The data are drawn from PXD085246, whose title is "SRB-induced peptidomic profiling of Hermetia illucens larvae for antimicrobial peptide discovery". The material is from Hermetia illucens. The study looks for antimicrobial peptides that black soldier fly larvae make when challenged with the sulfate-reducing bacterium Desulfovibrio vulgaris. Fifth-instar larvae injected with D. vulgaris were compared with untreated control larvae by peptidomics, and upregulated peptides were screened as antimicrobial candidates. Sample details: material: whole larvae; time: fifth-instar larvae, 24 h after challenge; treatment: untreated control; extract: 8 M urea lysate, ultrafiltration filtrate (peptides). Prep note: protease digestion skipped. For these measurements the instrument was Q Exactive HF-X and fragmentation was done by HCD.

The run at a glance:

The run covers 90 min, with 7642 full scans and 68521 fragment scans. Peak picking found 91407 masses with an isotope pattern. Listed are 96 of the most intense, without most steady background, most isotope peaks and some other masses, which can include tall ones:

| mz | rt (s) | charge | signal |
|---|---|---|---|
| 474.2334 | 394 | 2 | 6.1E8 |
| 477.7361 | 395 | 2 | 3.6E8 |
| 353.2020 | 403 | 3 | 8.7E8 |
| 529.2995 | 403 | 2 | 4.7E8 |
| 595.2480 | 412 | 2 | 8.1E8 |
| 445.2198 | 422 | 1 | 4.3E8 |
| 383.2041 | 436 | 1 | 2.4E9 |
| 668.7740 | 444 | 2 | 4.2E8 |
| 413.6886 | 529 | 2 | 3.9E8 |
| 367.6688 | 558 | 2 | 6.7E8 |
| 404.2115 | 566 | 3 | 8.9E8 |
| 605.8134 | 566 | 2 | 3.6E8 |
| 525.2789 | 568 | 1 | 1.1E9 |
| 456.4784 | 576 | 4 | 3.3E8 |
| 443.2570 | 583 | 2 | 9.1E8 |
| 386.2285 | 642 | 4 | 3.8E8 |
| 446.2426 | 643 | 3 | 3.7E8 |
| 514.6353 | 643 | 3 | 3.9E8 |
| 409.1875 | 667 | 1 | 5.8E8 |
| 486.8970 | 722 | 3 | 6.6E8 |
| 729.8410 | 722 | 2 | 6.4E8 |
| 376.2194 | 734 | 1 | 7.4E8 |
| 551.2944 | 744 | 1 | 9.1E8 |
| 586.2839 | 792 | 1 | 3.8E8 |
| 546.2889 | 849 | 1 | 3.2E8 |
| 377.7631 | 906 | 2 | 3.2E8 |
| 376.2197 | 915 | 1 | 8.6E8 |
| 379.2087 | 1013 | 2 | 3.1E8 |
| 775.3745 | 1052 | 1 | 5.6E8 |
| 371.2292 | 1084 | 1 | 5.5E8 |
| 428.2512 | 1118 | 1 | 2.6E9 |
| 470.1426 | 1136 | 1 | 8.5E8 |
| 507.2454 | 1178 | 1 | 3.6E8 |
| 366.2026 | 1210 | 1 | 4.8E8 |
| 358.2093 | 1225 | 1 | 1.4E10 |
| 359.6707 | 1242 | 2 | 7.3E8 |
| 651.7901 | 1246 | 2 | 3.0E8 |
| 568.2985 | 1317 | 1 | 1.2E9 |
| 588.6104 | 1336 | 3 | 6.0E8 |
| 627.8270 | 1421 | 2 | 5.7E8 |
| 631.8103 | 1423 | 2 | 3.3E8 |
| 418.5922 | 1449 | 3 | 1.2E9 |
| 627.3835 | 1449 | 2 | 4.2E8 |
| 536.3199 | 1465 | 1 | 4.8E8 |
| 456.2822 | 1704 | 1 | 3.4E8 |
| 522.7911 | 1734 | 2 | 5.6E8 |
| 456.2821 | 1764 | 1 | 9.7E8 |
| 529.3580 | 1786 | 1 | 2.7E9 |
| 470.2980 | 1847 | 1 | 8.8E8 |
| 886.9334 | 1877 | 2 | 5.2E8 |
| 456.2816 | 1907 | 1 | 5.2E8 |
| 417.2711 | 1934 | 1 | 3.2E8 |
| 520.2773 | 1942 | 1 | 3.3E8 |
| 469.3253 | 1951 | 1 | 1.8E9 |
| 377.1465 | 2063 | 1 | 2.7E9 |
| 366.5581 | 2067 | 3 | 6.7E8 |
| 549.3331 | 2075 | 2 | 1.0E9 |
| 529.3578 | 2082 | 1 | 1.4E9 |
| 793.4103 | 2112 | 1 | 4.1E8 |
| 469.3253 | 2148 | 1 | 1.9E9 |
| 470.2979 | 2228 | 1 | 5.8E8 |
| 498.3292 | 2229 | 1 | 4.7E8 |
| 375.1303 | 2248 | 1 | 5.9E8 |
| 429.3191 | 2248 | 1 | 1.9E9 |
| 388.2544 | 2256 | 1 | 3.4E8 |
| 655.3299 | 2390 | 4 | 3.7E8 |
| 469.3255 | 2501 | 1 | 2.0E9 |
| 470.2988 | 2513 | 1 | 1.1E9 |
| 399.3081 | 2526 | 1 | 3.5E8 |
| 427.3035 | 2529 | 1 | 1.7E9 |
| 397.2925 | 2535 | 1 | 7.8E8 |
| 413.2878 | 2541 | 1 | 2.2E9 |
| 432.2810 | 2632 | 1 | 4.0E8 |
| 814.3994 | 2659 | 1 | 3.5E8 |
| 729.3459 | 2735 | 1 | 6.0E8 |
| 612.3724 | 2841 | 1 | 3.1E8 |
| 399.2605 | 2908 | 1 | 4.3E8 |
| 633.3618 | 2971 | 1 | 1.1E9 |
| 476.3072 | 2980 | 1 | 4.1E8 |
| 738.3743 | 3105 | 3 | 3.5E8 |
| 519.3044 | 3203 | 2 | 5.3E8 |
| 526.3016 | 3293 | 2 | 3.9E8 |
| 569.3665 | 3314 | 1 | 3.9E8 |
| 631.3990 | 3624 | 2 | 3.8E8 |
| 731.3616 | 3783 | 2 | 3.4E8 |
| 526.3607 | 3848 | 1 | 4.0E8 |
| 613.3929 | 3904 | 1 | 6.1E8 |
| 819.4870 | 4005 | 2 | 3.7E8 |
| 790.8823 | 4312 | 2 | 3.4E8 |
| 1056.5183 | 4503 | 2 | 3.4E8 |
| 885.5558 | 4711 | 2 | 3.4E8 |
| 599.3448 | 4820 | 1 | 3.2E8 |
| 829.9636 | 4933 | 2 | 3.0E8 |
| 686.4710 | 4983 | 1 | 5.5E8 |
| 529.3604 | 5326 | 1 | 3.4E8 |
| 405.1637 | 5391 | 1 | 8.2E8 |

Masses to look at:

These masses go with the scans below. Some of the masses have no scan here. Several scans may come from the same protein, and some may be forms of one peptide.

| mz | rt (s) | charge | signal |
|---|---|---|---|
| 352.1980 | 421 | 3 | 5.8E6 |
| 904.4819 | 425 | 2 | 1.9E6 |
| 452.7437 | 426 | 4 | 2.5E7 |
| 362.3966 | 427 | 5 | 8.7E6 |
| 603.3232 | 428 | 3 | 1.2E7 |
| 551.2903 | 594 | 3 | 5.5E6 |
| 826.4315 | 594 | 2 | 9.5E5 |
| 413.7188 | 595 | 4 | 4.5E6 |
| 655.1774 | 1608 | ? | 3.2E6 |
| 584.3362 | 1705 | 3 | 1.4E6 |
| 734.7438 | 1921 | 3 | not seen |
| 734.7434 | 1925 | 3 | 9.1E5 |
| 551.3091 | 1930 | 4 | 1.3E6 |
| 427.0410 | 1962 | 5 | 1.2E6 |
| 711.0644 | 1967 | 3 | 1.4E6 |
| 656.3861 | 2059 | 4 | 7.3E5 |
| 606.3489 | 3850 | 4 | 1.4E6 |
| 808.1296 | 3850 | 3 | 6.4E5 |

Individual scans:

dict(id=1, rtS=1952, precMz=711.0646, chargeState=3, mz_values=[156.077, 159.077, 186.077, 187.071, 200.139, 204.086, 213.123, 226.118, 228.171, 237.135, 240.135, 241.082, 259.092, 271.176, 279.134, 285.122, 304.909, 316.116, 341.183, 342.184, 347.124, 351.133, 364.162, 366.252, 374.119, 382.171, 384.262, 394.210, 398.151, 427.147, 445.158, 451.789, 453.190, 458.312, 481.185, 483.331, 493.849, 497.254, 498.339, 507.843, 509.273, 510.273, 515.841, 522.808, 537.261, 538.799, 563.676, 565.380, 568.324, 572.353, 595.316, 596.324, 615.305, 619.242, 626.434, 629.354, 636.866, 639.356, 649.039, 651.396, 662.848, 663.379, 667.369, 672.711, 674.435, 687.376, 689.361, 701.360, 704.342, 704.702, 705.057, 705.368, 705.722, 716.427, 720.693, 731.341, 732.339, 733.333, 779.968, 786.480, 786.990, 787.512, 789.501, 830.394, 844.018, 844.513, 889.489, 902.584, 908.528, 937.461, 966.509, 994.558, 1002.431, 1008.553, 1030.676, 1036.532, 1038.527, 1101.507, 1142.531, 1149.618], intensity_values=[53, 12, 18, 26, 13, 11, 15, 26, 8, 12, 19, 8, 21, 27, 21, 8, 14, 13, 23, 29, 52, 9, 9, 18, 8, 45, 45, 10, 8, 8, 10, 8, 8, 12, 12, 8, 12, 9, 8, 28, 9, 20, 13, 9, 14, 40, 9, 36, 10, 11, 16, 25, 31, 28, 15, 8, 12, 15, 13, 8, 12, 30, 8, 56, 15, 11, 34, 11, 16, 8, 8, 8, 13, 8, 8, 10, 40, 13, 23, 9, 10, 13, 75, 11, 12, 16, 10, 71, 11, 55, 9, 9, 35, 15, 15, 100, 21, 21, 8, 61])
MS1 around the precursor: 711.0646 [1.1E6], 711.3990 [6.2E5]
Ranked matches:
1. ADEEKKEGDVKIYKRLIP	99%
Source protein: Single domain-containing protein (HERILL_LOCUS16277, A0A7R8Z1W2)
Fragment matches: y4 at 498.339, y5 at 626.434, y6 at 789.501, y7 at 902.584, y7^2 at 451.789, y8 at 1030.676, y8^2 at 515.841, y9^2 at 565.380, y11^2 at 651.396, y13^2 at 779.968, y14^2 at 844.018, y15^2 at 908.528, y16^3 at 649.039, b2 at 187.071, b3 at 316.116, b4 at 445.158, b6 at 701.360, b7 at 830.394, b9 at 1002.431, b10 at 1101.507, b11^2 at 615.305, b17^2 at 1008.553, b4-18 at 427.147, b12-18^2 at 662.848, a2 at 159.077, prec-18^3 at 705.057, int. DEE at 374.119, y14^2 iso1 at 844.513

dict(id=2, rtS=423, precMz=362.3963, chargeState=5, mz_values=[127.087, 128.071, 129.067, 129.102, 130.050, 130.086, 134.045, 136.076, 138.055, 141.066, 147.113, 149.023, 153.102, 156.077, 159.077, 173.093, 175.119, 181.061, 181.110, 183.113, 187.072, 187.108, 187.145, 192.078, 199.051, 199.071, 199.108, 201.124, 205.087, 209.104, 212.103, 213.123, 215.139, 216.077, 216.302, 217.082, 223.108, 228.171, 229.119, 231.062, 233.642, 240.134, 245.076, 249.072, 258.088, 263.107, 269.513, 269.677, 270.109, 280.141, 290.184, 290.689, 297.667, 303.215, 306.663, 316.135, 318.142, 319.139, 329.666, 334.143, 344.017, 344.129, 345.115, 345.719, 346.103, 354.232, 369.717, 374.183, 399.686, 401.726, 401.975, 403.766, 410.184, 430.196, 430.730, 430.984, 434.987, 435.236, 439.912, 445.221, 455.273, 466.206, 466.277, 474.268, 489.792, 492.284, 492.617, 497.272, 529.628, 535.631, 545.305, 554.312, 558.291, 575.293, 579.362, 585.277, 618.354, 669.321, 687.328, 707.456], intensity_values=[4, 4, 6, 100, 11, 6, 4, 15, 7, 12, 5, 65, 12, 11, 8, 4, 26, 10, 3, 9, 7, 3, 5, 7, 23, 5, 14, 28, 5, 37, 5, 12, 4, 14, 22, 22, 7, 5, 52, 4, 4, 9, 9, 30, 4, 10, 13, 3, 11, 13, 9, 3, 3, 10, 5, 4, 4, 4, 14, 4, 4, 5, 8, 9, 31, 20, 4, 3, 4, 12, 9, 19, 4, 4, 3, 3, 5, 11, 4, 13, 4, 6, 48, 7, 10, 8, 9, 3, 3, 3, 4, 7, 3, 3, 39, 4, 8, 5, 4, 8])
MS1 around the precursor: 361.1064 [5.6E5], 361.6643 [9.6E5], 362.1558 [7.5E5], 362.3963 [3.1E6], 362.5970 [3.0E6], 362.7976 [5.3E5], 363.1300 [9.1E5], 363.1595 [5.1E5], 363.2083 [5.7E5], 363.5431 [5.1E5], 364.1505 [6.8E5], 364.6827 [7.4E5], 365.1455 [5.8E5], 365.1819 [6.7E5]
Against scan 1, the neutral mass is about 323.23 Da lighter. Shared peaks include that scan's b2. Moved by the same mass, divided by the ion's charge: that scan's y5 to 303.215 (y2 here), y6 to 466.277 (y3 here), y7 to 579.362 (y4 here), y7^2 to 290.184 (y4^2 here), y8 to 707.456 (y5 here).
Ranked matches:
1. ADEEKKEGDVKIYKR	99%
Source protein: Single domain-containing protein (HERILL_LOCUS16277, A0A7R8Z1W2)
Fragment matches: y1 at 175.119, y2 at 303.215, y3 at 466.277, y3^2 at 233.642, y4 at 579.362, y4^2 at 290.184, y5 at 707.456, y5^2 at 354.232, y6^2 at 403.766, y6^3 at 269.513, y8^2 at 489.792, y9^2 at 554.312, y10^2 at 618.354, y11^3 at 455.273, b2 at 187.072, y5-17^2 at 345.719, y9-18^2 at 545.305, a2 at 159.077, int. KEGD at 430.196, immonium Y at 136.076

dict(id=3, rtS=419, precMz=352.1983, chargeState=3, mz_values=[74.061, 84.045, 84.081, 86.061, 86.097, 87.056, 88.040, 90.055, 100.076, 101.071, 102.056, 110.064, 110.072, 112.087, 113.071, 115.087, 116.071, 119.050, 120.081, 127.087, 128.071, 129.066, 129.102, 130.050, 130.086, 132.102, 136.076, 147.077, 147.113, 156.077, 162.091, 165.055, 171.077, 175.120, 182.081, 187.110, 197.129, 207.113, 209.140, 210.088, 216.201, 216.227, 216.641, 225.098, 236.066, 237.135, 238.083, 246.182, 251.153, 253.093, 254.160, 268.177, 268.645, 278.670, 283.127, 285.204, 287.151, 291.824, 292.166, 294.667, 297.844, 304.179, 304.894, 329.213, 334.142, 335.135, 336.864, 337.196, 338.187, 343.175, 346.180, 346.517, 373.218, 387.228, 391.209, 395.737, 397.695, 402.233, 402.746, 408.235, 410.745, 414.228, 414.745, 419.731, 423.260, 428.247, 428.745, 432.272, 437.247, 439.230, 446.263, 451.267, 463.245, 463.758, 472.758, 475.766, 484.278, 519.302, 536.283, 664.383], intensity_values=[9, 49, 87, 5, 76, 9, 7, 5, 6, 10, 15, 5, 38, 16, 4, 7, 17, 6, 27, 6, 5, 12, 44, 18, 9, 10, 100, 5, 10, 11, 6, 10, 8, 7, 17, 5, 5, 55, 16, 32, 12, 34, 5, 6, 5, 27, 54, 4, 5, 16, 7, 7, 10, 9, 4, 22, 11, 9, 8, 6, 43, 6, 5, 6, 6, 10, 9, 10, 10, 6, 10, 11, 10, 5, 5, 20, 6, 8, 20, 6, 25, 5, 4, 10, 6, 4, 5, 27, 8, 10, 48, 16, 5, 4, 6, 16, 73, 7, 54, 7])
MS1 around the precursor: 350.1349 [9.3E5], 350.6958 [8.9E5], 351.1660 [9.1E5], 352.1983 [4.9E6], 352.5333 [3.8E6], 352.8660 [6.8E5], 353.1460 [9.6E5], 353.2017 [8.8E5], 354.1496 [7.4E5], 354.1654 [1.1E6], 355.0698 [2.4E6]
Ranked matches:
1. SFRKPRTY	99%
Source protein: 60S ribosomal protein L18a (HERILL_LOCUS12182, A0A7R8UZ12)
Fragment matches: y1 at 182.081, y2 at 283.127, y3 at 439.230, y4 at 536.283, y4^2 at 268.645, y5 at 664.383, y6^2 at 410.745, y7^2 at 484.278, b3 at 391.209, b4 at 519.302, y6-17^2 at 402.233, y7-17^2 at 475.766, b4-18^2 at 251.153, b7-18^2 at 428.247, b7-17^2 at 428.745, a2 at 207.113, int. FRK at 432.272, immonium T at 74.061, immonium K-17 at 84.081, immonium R-17 at 112.087, immonium F at 120.081, immonium Y at 136.076

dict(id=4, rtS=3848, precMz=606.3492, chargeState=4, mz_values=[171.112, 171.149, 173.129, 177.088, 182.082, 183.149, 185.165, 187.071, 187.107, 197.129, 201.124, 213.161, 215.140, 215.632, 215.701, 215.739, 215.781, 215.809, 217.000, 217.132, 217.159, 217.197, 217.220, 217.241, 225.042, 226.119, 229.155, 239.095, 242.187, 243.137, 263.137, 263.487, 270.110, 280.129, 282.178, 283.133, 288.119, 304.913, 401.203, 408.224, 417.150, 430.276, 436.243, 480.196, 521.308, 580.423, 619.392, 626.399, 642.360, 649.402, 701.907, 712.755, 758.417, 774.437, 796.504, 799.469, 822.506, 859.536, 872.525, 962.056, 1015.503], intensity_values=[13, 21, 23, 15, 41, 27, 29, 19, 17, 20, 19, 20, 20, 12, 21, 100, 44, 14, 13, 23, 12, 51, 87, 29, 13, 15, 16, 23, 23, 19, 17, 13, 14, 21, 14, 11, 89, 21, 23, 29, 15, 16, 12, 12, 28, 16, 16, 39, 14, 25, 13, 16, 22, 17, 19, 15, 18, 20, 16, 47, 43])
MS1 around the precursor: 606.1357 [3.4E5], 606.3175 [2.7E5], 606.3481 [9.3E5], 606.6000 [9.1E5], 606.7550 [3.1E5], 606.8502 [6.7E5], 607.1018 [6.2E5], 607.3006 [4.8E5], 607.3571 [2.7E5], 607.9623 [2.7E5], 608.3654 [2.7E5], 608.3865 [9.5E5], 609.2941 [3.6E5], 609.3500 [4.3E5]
Ranked matches:
1. TGEIVSLKRIYESSPIKIKNF	90%
Source protein: 60S ribosomal protein L18a (HERILL_LOCUS12182, A0A7R8UZ12)
Fragment matches: y2 at 280.129, y3 at 408.224, y4 at 521.308, y5 at 649.402, y7 at 859.536, y7^2 at 430.276, y16^2 at 962.056, b3 at 288.119, b4 at 401.203, b3-18 at 270.110

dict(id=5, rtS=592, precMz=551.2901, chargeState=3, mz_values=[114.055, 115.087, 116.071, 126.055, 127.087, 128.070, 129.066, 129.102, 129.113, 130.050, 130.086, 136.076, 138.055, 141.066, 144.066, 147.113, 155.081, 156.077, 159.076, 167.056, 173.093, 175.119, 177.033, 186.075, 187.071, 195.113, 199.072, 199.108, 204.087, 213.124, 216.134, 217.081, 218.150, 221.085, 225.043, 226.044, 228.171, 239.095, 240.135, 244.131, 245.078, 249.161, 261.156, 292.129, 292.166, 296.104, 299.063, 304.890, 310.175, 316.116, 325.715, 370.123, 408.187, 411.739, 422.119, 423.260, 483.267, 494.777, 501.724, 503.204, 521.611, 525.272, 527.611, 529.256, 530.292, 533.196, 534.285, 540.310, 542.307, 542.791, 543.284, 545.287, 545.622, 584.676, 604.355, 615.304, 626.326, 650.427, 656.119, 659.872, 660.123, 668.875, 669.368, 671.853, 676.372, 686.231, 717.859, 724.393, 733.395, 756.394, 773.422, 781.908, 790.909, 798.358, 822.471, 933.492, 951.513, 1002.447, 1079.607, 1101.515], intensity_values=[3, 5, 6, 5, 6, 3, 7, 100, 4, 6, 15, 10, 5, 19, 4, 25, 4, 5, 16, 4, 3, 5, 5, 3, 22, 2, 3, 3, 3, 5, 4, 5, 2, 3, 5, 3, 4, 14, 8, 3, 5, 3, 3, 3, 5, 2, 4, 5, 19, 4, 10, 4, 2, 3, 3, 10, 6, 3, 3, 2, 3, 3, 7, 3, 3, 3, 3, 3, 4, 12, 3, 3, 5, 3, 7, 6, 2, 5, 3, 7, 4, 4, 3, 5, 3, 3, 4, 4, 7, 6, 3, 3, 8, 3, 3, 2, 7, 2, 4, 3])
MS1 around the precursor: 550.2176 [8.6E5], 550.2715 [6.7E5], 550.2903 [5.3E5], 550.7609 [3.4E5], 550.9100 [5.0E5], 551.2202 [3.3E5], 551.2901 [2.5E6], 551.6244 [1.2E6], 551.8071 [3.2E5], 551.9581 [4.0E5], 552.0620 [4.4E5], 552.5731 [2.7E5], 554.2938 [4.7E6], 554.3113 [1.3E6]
Compared with scan 2, this peptide measures about 156.10 Da lighter. Shared peaks include scan 2's b2. Moved by the same mass, divided by the ion's charge: scan 2's y2 to 147.113 (y1 here), y3 to 310.175 (y2 here), y4 to 423.260 (y3 here), y6^2 to 325.715 (y5^2 here), y8^2 to 411.739 (y7^2 here).
Ranked matches:
1. ADEEKKEGDVKIYK	99%
Source protein: Single domain-containing protein (HERILL_LOCUS16277, A0A7R8Z1W2)
Fragment matches: y1 at 147.113, y2 at 310.175, y3 at 423.260, y5 at 650.427, y5^2 at 325.715, y7 at 822.471, y7^2 at 411.739, y8 at 951.513, y9 at 1079.607, y9^2 at 540.310, y10^2 at 604.355, y11^2 at 668.875, y12^2 at 733.395, y13^2 at 790.909, y13^3 at 527.611, b2 at 187.071, b3 at 316.116, b9 at 1002.447, b9^2 at 501.724, b10 at 1101.515, b11^2 at 615.304, b12^2 at 671.853, y1-18 at 129.102, y1-17 at 130.086, y2-18 at 292.166, y8-18 at 933.492, y11-18^2 at 659.872, y12-18^2 at 724.393, y13-18^2 at 781.908, a2 at 159.076, prec-18^3 at 545.287, prec-17^3 at 545.622, immonium Y at 136.076

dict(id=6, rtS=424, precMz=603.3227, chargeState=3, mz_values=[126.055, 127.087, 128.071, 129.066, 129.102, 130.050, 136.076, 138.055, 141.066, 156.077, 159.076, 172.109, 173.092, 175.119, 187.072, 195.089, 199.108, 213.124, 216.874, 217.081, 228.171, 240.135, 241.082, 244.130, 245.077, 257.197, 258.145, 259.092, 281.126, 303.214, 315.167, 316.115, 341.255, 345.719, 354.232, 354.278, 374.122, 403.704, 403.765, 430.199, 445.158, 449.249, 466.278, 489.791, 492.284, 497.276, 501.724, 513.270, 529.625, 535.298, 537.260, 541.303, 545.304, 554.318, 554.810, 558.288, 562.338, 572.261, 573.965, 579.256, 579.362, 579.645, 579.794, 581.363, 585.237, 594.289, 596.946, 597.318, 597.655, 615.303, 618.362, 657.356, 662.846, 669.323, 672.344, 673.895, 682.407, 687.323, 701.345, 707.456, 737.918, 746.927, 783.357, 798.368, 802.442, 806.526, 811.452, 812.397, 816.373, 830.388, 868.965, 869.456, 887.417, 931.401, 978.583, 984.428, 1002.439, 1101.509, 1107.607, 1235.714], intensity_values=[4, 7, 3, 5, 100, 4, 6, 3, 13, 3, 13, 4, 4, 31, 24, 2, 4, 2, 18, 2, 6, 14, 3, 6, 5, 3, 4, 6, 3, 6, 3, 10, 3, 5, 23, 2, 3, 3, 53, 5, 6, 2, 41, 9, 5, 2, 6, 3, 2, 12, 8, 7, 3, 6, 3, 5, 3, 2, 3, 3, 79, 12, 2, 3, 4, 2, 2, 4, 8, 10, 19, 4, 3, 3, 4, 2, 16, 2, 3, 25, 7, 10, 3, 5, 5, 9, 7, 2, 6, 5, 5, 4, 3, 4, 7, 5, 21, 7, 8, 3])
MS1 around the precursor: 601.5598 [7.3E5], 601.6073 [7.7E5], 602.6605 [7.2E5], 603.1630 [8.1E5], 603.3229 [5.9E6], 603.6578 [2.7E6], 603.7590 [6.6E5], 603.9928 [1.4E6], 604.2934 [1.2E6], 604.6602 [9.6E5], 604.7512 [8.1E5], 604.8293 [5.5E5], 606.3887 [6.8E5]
The same neutral mass as scan 2, in a different charge state and at about the same time. Recurring here: that scan's y3, y4, y5, y5^2, y6^2, y8^2, y9^2 and y10^2.
Ranked matches:
1. ADEEKKEGDVKIYKR	99%
Source protein: Single domain-containing protein (HERILL_LOCUS16277, A0A7R8Z1W2)
Fragment matches: y1 at 175.119, y2 at 303.214, y3 at 466.278, y4 at 579.362, y5 at 707.456, y5^2 at 354.232, y6 at 806.526, y6^2 at 403.765, y8 at 978.583, y8^2 at 489.791, y9 at 1107.607, y9^2 at 554.318, y10 at 1235.714, y10^2 at 618.362, y11^2 at 682.407, y12^2 at 746.927, y13^2 at 811.452, y13^3 at 541.303, y14^2 at 868.965, y14^3 at 579.645, b2 at 187.072, b3 at 316.115, b4 at 445.158, b6 at 701.345, b7 at 830.388, b8 at 887.417, b9 at 1002.439, b9^2 at 501.724, b10 at 1101.509, b11^2 at 615.303, y3-17 at 449.249, y4-17 at 562.338, y5-17^2 at 345.719, y9-18^2 at 545.304, y11-17^2 at 673.895, y12-18^2 at 737.918, y13-18^2 at 802.442, b9-18 at 984.428, b12-18^2 at 662.846, a2 at 159.076, prec-18^3 at 597.318, prec-17^3 at 597.655, int. DE-28 at 217.081, int. VK at 228.171, int. EK-18 at 240.135, int. EE-18 at 241.082, int. DE at 245.077, int. KK at 257.197, int. EK at 258.145, int. EE at 259.092, int. KEG at 315.167, int. VKI at 341.255, int. DEE at 374.122, immonium Y at 136.076

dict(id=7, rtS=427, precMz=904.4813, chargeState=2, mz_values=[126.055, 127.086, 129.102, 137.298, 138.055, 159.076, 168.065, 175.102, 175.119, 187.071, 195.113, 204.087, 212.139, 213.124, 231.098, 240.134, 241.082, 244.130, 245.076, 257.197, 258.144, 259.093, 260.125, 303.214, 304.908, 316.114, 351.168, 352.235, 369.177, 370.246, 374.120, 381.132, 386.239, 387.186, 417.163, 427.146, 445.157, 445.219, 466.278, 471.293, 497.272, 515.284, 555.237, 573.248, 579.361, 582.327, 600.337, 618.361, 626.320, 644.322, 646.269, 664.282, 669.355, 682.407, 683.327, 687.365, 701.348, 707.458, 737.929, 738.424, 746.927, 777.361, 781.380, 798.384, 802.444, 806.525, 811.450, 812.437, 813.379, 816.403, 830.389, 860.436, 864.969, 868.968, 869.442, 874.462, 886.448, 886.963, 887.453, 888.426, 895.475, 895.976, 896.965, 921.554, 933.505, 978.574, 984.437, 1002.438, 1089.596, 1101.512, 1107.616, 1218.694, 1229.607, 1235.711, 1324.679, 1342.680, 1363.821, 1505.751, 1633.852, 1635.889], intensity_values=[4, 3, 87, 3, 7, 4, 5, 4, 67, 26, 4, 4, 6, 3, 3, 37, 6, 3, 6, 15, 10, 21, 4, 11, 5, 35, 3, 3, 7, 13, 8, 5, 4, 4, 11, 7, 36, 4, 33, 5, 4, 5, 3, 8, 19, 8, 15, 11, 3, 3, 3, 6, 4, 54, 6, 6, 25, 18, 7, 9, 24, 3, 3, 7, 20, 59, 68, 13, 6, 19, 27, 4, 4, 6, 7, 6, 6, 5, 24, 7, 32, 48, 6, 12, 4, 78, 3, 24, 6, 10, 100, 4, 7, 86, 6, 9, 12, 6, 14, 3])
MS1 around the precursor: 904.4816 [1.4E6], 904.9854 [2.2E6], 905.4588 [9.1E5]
Same neutral mass as scan 6, at another charge and at about the same time. The peaks in common include scan 6's y8, y9, y10, y10^2, y11^2, y12^2, y13^2 and y14^2.
Ranked matches:
1. ADEEKKEGDVKIYKR	99%
Source protein: Single domain-containing protein (HERILL_LOCUS16277, A0A7R8Z1W2)
Fragment matches: y1 at 175.119, y2 at 303.214, y3 at 466.278, y4 at 579.361, y5 at 707.458, y6 at 806.525, y7 at 921.554, y8 at 978.574, y9 at 1107.616, y10 at 1235.711, y10^2 at 618.361, y11^2 at 682.407, y12^2 at 746.927, y13^2 at 811.450, y14^2 at 868.968, b2 at 187.071, b3 at 316.114, b4 at 445.157, b5 at 573.248, b6 at 701.348, b7 at 830.389, b9 at 1002.438, b10 at 1101.512, b11 at 1229.607, b12 at 1342.680, b13 at 1505.751, b14 at 1633.852, y9-18 at 1089.596, y10-17 at 1218.694, y12-18^2 at 737.929, y13-18^2 at 802.444, b4-18 at 427.146, b5-18 at 555.237, b12-18 at 1324.679, a2 at 159.076, a4 at 417.163, prec-18^2 at 895.475, prec-17^2 at 895.976, int. EE-28 at 231.098, int. EK-18 at 240.134, int. EE-18 at 241.082, int. DE at 245.076, int. KK at 257.197, int. EK at 258.144, int. EE at 259.093, int. EEK-18 at 369.177, int. DEE at 374.120, int. EKK at 386.239, int. EEK at 387.186, int. EEKK at 515.284, y12-18^2 iso1 at 738.424

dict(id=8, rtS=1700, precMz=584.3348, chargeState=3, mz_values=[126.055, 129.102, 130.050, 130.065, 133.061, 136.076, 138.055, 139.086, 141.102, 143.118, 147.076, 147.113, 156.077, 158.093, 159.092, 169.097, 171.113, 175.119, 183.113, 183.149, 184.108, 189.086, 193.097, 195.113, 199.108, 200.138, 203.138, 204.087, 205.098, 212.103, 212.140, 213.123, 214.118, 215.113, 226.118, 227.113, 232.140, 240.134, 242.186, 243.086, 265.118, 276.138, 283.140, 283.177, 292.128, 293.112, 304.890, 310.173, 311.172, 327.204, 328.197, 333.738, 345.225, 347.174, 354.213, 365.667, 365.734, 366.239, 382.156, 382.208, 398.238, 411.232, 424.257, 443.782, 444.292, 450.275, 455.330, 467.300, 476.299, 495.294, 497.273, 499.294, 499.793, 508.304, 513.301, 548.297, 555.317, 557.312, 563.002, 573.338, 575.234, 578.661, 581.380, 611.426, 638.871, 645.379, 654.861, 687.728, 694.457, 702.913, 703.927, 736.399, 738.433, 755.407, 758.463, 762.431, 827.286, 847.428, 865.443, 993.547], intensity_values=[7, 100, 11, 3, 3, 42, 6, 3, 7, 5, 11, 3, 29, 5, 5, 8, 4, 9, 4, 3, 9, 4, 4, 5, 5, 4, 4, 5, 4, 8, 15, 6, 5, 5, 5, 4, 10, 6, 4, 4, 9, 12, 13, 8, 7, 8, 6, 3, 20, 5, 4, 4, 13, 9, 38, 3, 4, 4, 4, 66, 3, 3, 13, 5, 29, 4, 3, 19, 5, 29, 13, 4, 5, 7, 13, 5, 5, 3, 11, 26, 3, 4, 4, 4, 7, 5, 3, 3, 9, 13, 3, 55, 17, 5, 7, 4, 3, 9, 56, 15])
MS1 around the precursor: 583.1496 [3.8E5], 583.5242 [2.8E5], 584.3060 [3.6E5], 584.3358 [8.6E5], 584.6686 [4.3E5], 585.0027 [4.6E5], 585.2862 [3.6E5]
Ranked matches:
1. M[+15.9949]KAKGLLKEYEVIGR	99%
Source protein: 60S ribosomal protein L18a (HERILL_LOCUS12182, A0A7R8UZ12)
Fragment matches: y1 at 175.119, y2 at 232.140, y3 at 345.225, y4 at 444.292, y5 at 573.338, y6 at 736.399, y7 at 865.443, y8 at 993.547, y8^2 at 497.273, y11^2 at 638.871, y12^2 at 702.913, y13^2 at 738.433, b2 at 276.138, b3 at 347.174, b6 at 645.379, b7 at 758.463, b8^2 at 443.782, b9^2 at 508.304, y1-17 at 158.093, y2-17 at 215.113, y3-17 at 328.197, y5-18 at 555.317, y7-18 at 847.428, b2-64 at 212.140, b3-64 at 283.177, b6-64 at 581.380, b7-64 at 694.457, b9-18^2 at 499.294, b9-17^2 at 499.793, prec-64^3 at 563.002, prec-17^3 at 578.661, immonium Y at 136.076

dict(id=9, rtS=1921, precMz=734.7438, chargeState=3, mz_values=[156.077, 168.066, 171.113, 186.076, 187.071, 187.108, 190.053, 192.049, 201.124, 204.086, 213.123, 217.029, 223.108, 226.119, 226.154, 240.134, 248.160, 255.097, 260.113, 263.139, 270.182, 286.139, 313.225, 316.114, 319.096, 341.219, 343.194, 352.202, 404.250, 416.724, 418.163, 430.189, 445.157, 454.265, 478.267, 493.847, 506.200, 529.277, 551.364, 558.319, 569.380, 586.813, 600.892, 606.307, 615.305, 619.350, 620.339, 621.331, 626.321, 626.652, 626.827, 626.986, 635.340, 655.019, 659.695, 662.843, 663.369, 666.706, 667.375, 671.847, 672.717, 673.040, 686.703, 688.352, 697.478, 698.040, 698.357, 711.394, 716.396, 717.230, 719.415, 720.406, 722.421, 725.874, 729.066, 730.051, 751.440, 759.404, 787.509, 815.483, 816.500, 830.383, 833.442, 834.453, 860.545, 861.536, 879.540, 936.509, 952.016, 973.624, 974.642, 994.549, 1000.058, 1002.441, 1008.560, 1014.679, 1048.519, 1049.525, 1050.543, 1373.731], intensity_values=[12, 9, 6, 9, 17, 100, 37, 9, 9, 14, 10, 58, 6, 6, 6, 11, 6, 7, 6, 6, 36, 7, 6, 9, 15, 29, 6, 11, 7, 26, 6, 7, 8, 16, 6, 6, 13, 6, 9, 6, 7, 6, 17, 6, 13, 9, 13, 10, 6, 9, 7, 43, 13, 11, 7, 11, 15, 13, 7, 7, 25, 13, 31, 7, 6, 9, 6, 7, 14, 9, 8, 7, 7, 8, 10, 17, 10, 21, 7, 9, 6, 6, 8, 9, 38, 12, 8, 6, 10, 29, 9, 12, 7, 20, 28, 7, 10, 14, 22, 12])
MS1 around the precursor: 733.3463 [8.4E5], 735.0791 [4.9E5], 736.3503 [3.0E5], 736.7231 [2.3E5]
Compared with scan 1, the neutral mass is about 71.04 Da heavier. The peaks in common include scan 1's b2, b3, b4, b7, b9, b11^2 and b17^2. Moved by the same mass, divided by the ion's charge: that scan's y4 to 569.380 (y5 here), y5 to 697.478 (y6 here), y6 to 860.545 (y7 here), y7 to 973.624 (y8 here), y8^2 to 551.364 (y9^2 here).
Ranked matches:
1. ADEEKKEGDVKIYKRLIPA	99%
Source protein: Single domain-containing protein (HERILL_LOCUS16277, A0A7R8Z1W2)
Fragment matches: y2 at 187.108, y5 at 569.380, y6 at 697.478, y7 at 860.545, y8 at 973.624, y9^2 at 551.364, y10^2 at 600.892, y13^2 at 751.440, y14^2 at 815.483, y15^2 at 879.540, y17^3 at 672.717, b2 at 187.071, b3 at 316.114, b4 at 445.157, b7 at 830.383, b9 at 1002.441, b11^2 at 615.305, b12^2 at 671.847, b16^2 at 952.016, b17^2 at 1008.560, b11-18^2 at 606.307, b12-18^2 at 662.843, b17-17^2 at 1000.058, prec-17^3 at 729.066

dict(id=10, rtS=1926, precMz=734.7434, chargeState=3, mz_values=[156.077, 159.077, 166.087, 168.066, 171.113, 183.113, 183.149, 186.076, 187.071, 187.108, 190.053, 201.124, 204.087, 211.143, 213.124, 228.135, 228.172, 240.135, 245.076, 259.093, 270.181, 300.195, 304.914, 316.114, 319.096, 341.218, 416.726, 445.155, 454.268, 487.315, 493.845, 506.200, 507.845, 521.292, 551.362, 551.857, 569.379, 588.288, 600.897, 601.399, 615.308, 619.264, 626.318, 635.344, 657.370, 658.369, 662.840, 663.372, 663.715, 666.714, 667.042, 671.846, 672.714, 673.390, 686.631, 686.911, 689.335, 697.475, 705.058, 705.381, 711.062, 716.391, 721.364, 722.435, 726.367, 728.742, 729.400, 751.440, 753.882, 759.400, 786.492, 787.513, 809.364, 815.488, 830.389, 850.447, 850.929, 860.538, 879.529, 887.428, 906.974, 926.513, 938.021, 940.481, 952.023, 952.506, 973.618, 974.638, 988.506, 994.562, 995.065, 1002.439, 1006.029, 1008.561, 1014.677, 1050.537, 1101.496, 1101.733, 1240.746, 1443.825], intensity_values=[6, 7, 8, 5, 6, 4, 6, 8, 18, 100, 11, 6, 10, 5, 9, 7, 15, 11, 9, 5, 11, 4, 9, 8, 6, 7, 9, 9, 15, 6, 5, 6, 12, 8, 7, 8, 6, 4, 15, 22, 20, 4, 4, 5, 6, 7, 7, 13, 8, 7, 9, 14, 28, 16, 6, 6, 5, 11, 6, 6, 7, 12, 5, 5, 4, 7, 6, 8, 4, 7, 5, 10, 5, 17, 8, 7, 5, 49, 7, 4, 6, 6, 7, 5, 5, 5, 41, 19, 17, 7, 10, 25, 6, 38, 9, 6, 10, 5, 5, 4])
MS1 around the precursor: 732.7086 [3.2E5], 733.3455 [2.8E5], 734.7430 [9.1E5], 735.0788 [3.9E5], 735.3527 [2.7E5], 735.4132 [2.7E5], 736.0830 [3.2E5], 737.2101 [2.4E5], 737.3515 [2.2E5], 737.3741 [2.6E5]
Same precursor as scan 9 and at about the same time. The peaks in common include scan 9's y6, y7, y8, y9^2, y10^2, y13^2, y14^2 and y15^2.
Ranked matches:
1. ADEEKKEGDVKIYKRLIPA	99%
Source protein: Single domain-containing protein (HERILL_LOCUS16277, A0A7R8Z1W2)
Fragment matches: y2 at 187.108, y3 at 300.195, y5 at 569.379, y6 at 697.475, y7 at 860.538, y8 at 973.618, y8^2 at 487.315, y9 at 1101.733, y9^2 at 551.362, y10^2 at 600.897, y12^2 at 686.911, y13^2 at 751.440, y14^2 at 815.488, y15^2 at 879.529, y18^3 at 711.062, b2 at 187.071, b3 at 316.114, b4 at 445.155, b7 at 830.389, b9 at 1002.439, b10 at 1101.496, b11^2 at 615.308, b12^2 at 671.846, b16^2 at 952.023, b17^2 at 1008.561, b12-18^2 at 662.840, a2 at 159.077, prec-18^3 at 728.742, int. IP-28 at 183.149, int. IP at 211.143, int. VK at 228.172, int. DE at 245.076, int. EE at 259.093, y10^2 iso1 at 601.399

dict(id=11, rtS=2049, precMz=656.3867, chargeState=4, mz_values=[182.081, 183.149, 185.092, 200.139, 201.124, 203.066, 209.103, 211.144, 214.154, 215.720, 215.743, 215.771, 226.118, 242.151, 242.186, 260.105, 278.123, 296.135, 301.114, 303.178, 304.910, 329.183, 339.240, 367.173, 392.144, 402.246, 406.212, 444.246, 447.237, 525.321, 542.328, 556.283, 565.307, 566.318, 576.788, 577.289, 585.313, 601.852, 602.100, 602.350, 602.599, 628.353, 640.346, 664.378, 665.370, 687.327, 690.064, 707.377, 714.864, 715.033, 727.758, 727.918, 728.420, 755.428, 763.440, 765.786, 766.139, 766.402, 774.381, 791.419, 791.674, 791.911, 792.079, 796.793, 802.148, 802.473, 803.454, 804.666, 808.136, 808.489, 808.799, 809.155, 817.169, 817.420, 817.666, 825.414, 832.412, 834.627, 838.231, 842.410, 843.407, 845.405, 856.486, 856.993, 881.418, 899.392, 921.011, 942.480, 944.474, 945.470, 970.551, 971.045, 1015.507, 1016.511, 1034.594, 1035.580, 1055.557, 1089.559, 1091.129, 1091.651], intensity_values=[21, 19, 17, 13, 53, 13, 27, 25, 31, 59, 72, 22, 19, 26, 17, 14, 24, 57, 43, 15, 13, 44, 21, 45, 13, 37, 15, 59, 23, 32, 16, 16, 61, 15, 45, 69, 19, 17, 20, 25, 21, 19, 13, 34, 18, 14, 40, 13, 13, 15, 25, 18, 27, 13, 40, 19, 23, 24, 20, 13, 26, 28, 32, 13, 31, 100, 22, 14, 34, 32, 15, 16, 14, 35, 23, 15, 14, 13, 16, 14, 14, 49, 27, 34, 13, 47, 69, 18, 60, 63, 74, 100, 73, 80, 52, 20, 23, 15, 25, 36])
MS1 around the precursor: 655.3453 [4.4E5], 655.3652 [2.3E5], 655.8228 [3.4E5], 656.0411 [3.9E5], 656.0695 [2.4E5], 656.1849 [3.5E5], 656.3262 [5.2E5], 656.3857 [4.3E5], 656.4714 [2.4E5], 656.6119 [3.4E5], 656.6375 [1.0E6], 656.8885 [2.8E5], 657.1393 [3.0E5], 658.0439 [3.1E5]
Ranked matches:
1. SIQIIKVESVAASKTRRPHVKQF	99%
Source protein: 60S ribosomal protein L18a (HERILL_LOCUS12182, A0A7R8UZ12)
Fragment matches: y6 at 755.428, y12^2 at 727.918, y13^2 at 763.440, y14^3 at 542.328, y15^2 at 856.486, y16^2 at 921.011, y17^2 at 970.551, y18^2 at 1034.594, y18^3 at 690.064, y19^2 at 1091.129, y19^3 at 727.758, y21^3 at 808.136, b2 at 201.124, b3 at 329.183, y12^2 iso1 at 728.420, y15^2 iso1 at 856.993, y17^2 iso1 at 971.045

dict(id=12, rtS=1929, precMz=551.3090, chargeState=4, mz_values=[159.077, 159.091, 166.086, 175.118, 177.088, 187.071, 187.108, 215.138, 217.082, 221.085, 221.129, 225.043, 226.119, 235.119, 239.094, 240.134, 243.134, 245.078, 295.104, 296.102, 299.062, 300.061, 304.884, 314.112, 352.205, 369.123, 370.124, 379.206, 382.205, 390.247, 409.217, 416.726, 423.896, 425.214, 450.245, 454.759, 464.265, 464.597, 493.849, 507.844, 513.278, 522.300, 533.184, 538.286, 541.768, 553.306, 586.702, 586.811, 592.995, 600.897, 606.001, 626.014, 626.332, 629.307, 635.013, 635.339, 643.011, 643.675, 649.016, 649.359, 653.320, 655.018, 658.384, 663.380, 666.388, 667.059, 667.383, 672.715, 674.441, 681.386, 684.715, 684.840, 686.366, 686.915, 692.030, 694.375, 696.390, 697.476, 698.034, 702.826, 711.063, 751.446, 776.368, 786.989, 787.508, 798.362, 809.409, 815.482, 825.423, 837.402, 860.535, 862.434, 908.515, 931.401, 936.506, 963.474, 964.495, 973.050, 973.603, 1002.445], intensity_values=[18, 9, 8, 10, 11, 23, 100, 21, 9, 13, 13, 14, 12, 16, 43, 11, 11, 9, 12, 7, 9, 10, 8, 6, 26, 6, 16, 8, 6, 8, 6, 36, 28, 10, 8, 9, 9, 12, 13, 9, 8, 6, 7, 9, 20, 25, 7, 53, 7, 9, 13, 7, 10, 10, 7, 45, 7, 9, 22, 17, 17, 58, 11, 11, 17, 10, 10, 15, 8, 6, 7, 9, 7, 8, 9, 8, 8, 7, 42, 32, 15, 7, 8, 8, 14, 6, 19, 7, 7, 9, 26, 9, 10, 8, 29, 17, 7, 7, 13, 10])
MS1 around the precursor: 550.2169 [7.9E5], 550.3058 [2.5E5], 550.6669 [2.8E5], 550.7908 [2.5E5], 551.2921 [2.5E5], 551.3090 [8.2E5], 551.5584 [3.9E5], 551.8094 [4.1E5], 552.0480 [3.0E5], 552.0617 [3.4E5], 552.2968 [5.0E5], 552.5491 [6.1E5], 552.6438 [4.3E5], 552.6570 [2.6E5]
The same neutral mass as scan 10, in a different charge state and at about the same time. Recurring here: scan 10's y6, y7, y8, y10^2, y12^2, y13^2, y14^2 and y18^3.
Ranked matches:
1. ADEEKKEGDVKIYKRLIPA	99%
Source protein: Single domain-containing protein (HERILL_LOCUS16277, A0A7R8Z1W2)
Fragment matches: y2 at 187.108, y6 at 697.476, y7 at 860.535, y8 at 973.603, y10^2 at 600.897, y12^2 at 686.915, y13^2 at 751.446, y14^2 at 815.482, y15^3 at 586.702, y18^3 at 711.063, b2 at 187.071, b9 at 1002.445, b16^3 at 635.013, b17^3 at 672.715, a2 at 159.077

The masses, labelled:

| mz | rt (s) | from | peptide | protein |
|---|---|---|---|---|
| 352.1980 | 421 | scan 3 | SFRKPRTY | 60S ribosomal protein L18a (A0A7R8UZ12) |
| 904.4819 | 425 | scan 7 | ADEEKKEGDVKIYKR | Single domain-containing protein (A0A7R8Z1W2) |
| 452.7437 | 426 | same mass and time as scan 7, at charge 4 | ADEEKKEGDVKIYKR | Single domain-containing protein (A0A7R8Z1W2) |
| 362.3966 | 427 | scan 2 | ADEEKKEGDVKIYKR | Single domain-containing protein (A0A7R8Z1W2) |
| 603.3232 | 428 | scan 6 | ADEEKKEGDVKIYKR | Single domain-containing protein (A0A7R8Z1W2) |
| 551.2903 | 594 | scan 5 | ADEEKKEGDVKIYK | Single domain-containing protein (A0A7R8Z1W2) |
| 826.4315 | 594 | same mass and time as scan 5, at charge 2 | ADEEKKEGDVKIYK | Single domain-containing protein (A0A7R8Z1W2) |
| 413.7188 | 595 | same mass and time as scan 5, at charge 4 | ADEEKKEGDVKIYK | Single domain-containing protein (A0A7R8Z1W2) |
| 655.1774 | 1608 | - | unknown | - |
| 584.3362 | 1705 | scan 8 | M[+15.9949]KAKGLLKEYEVIGR | 60S ribosomal protein L18a (A0A7R8UZ12) |
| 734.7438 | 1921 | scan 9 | ADEEKKEGDVKIYKRLIPA | Single domain-containing protein (A0A7R8Z1W2) |
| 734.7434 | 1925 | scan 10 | ADEEKKEGDVKIYKRLIPA | Single domain-containing protein (A0A7R8Z1W2) |
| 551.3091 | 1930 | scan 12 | ADEEKKEGDVKIYKRLIPA | Single domain-containing protein (A0A7R8Z1W2) |
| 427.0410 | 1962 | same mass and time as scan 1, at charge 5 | ADEEKKEGDVKIYKRLIP | Single domain-containing protein (A0A7R8Z1W2) |
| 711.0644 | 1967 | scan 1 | ADEEKKEGDVKIYKRLIP | Single domain-containing protein (A0A7R8Z1W2) |
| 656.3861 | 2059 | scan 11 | SIQIIKVESVAASKTRRPHVKQF | 60S ribosomal protein L18a (A0A7R8UZ12) |
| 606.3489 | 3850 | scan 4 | TGEIVSLKRIYESSPIKIKNF | 60S ribosomal protein L18a (A0A7R8UZ12) |
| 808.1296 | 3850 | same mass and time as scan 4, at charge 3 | TGEIVSLKRIYESSPIKIKNF | 60S ribosomal protein L18a (A0A7R8UZ12) |

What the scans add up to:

- Scans 1, 2, 5, 6, 7, 9, 10 and 12: 4 peptides of Single domain-containing protein (HERILL_LOCUS16277, A0A7R8Z1W2). These scans cover residues 20-38 of its 143 residues.
- Scans 3, 4, 8 and 11: 4 peptides of 60S ribosomal protein L18a (HERILL_LOCUS12182, A0A7R8UZ12). These scans cover residues 1-15, 58-78, 123-145 and 168-175 of its 177 residues.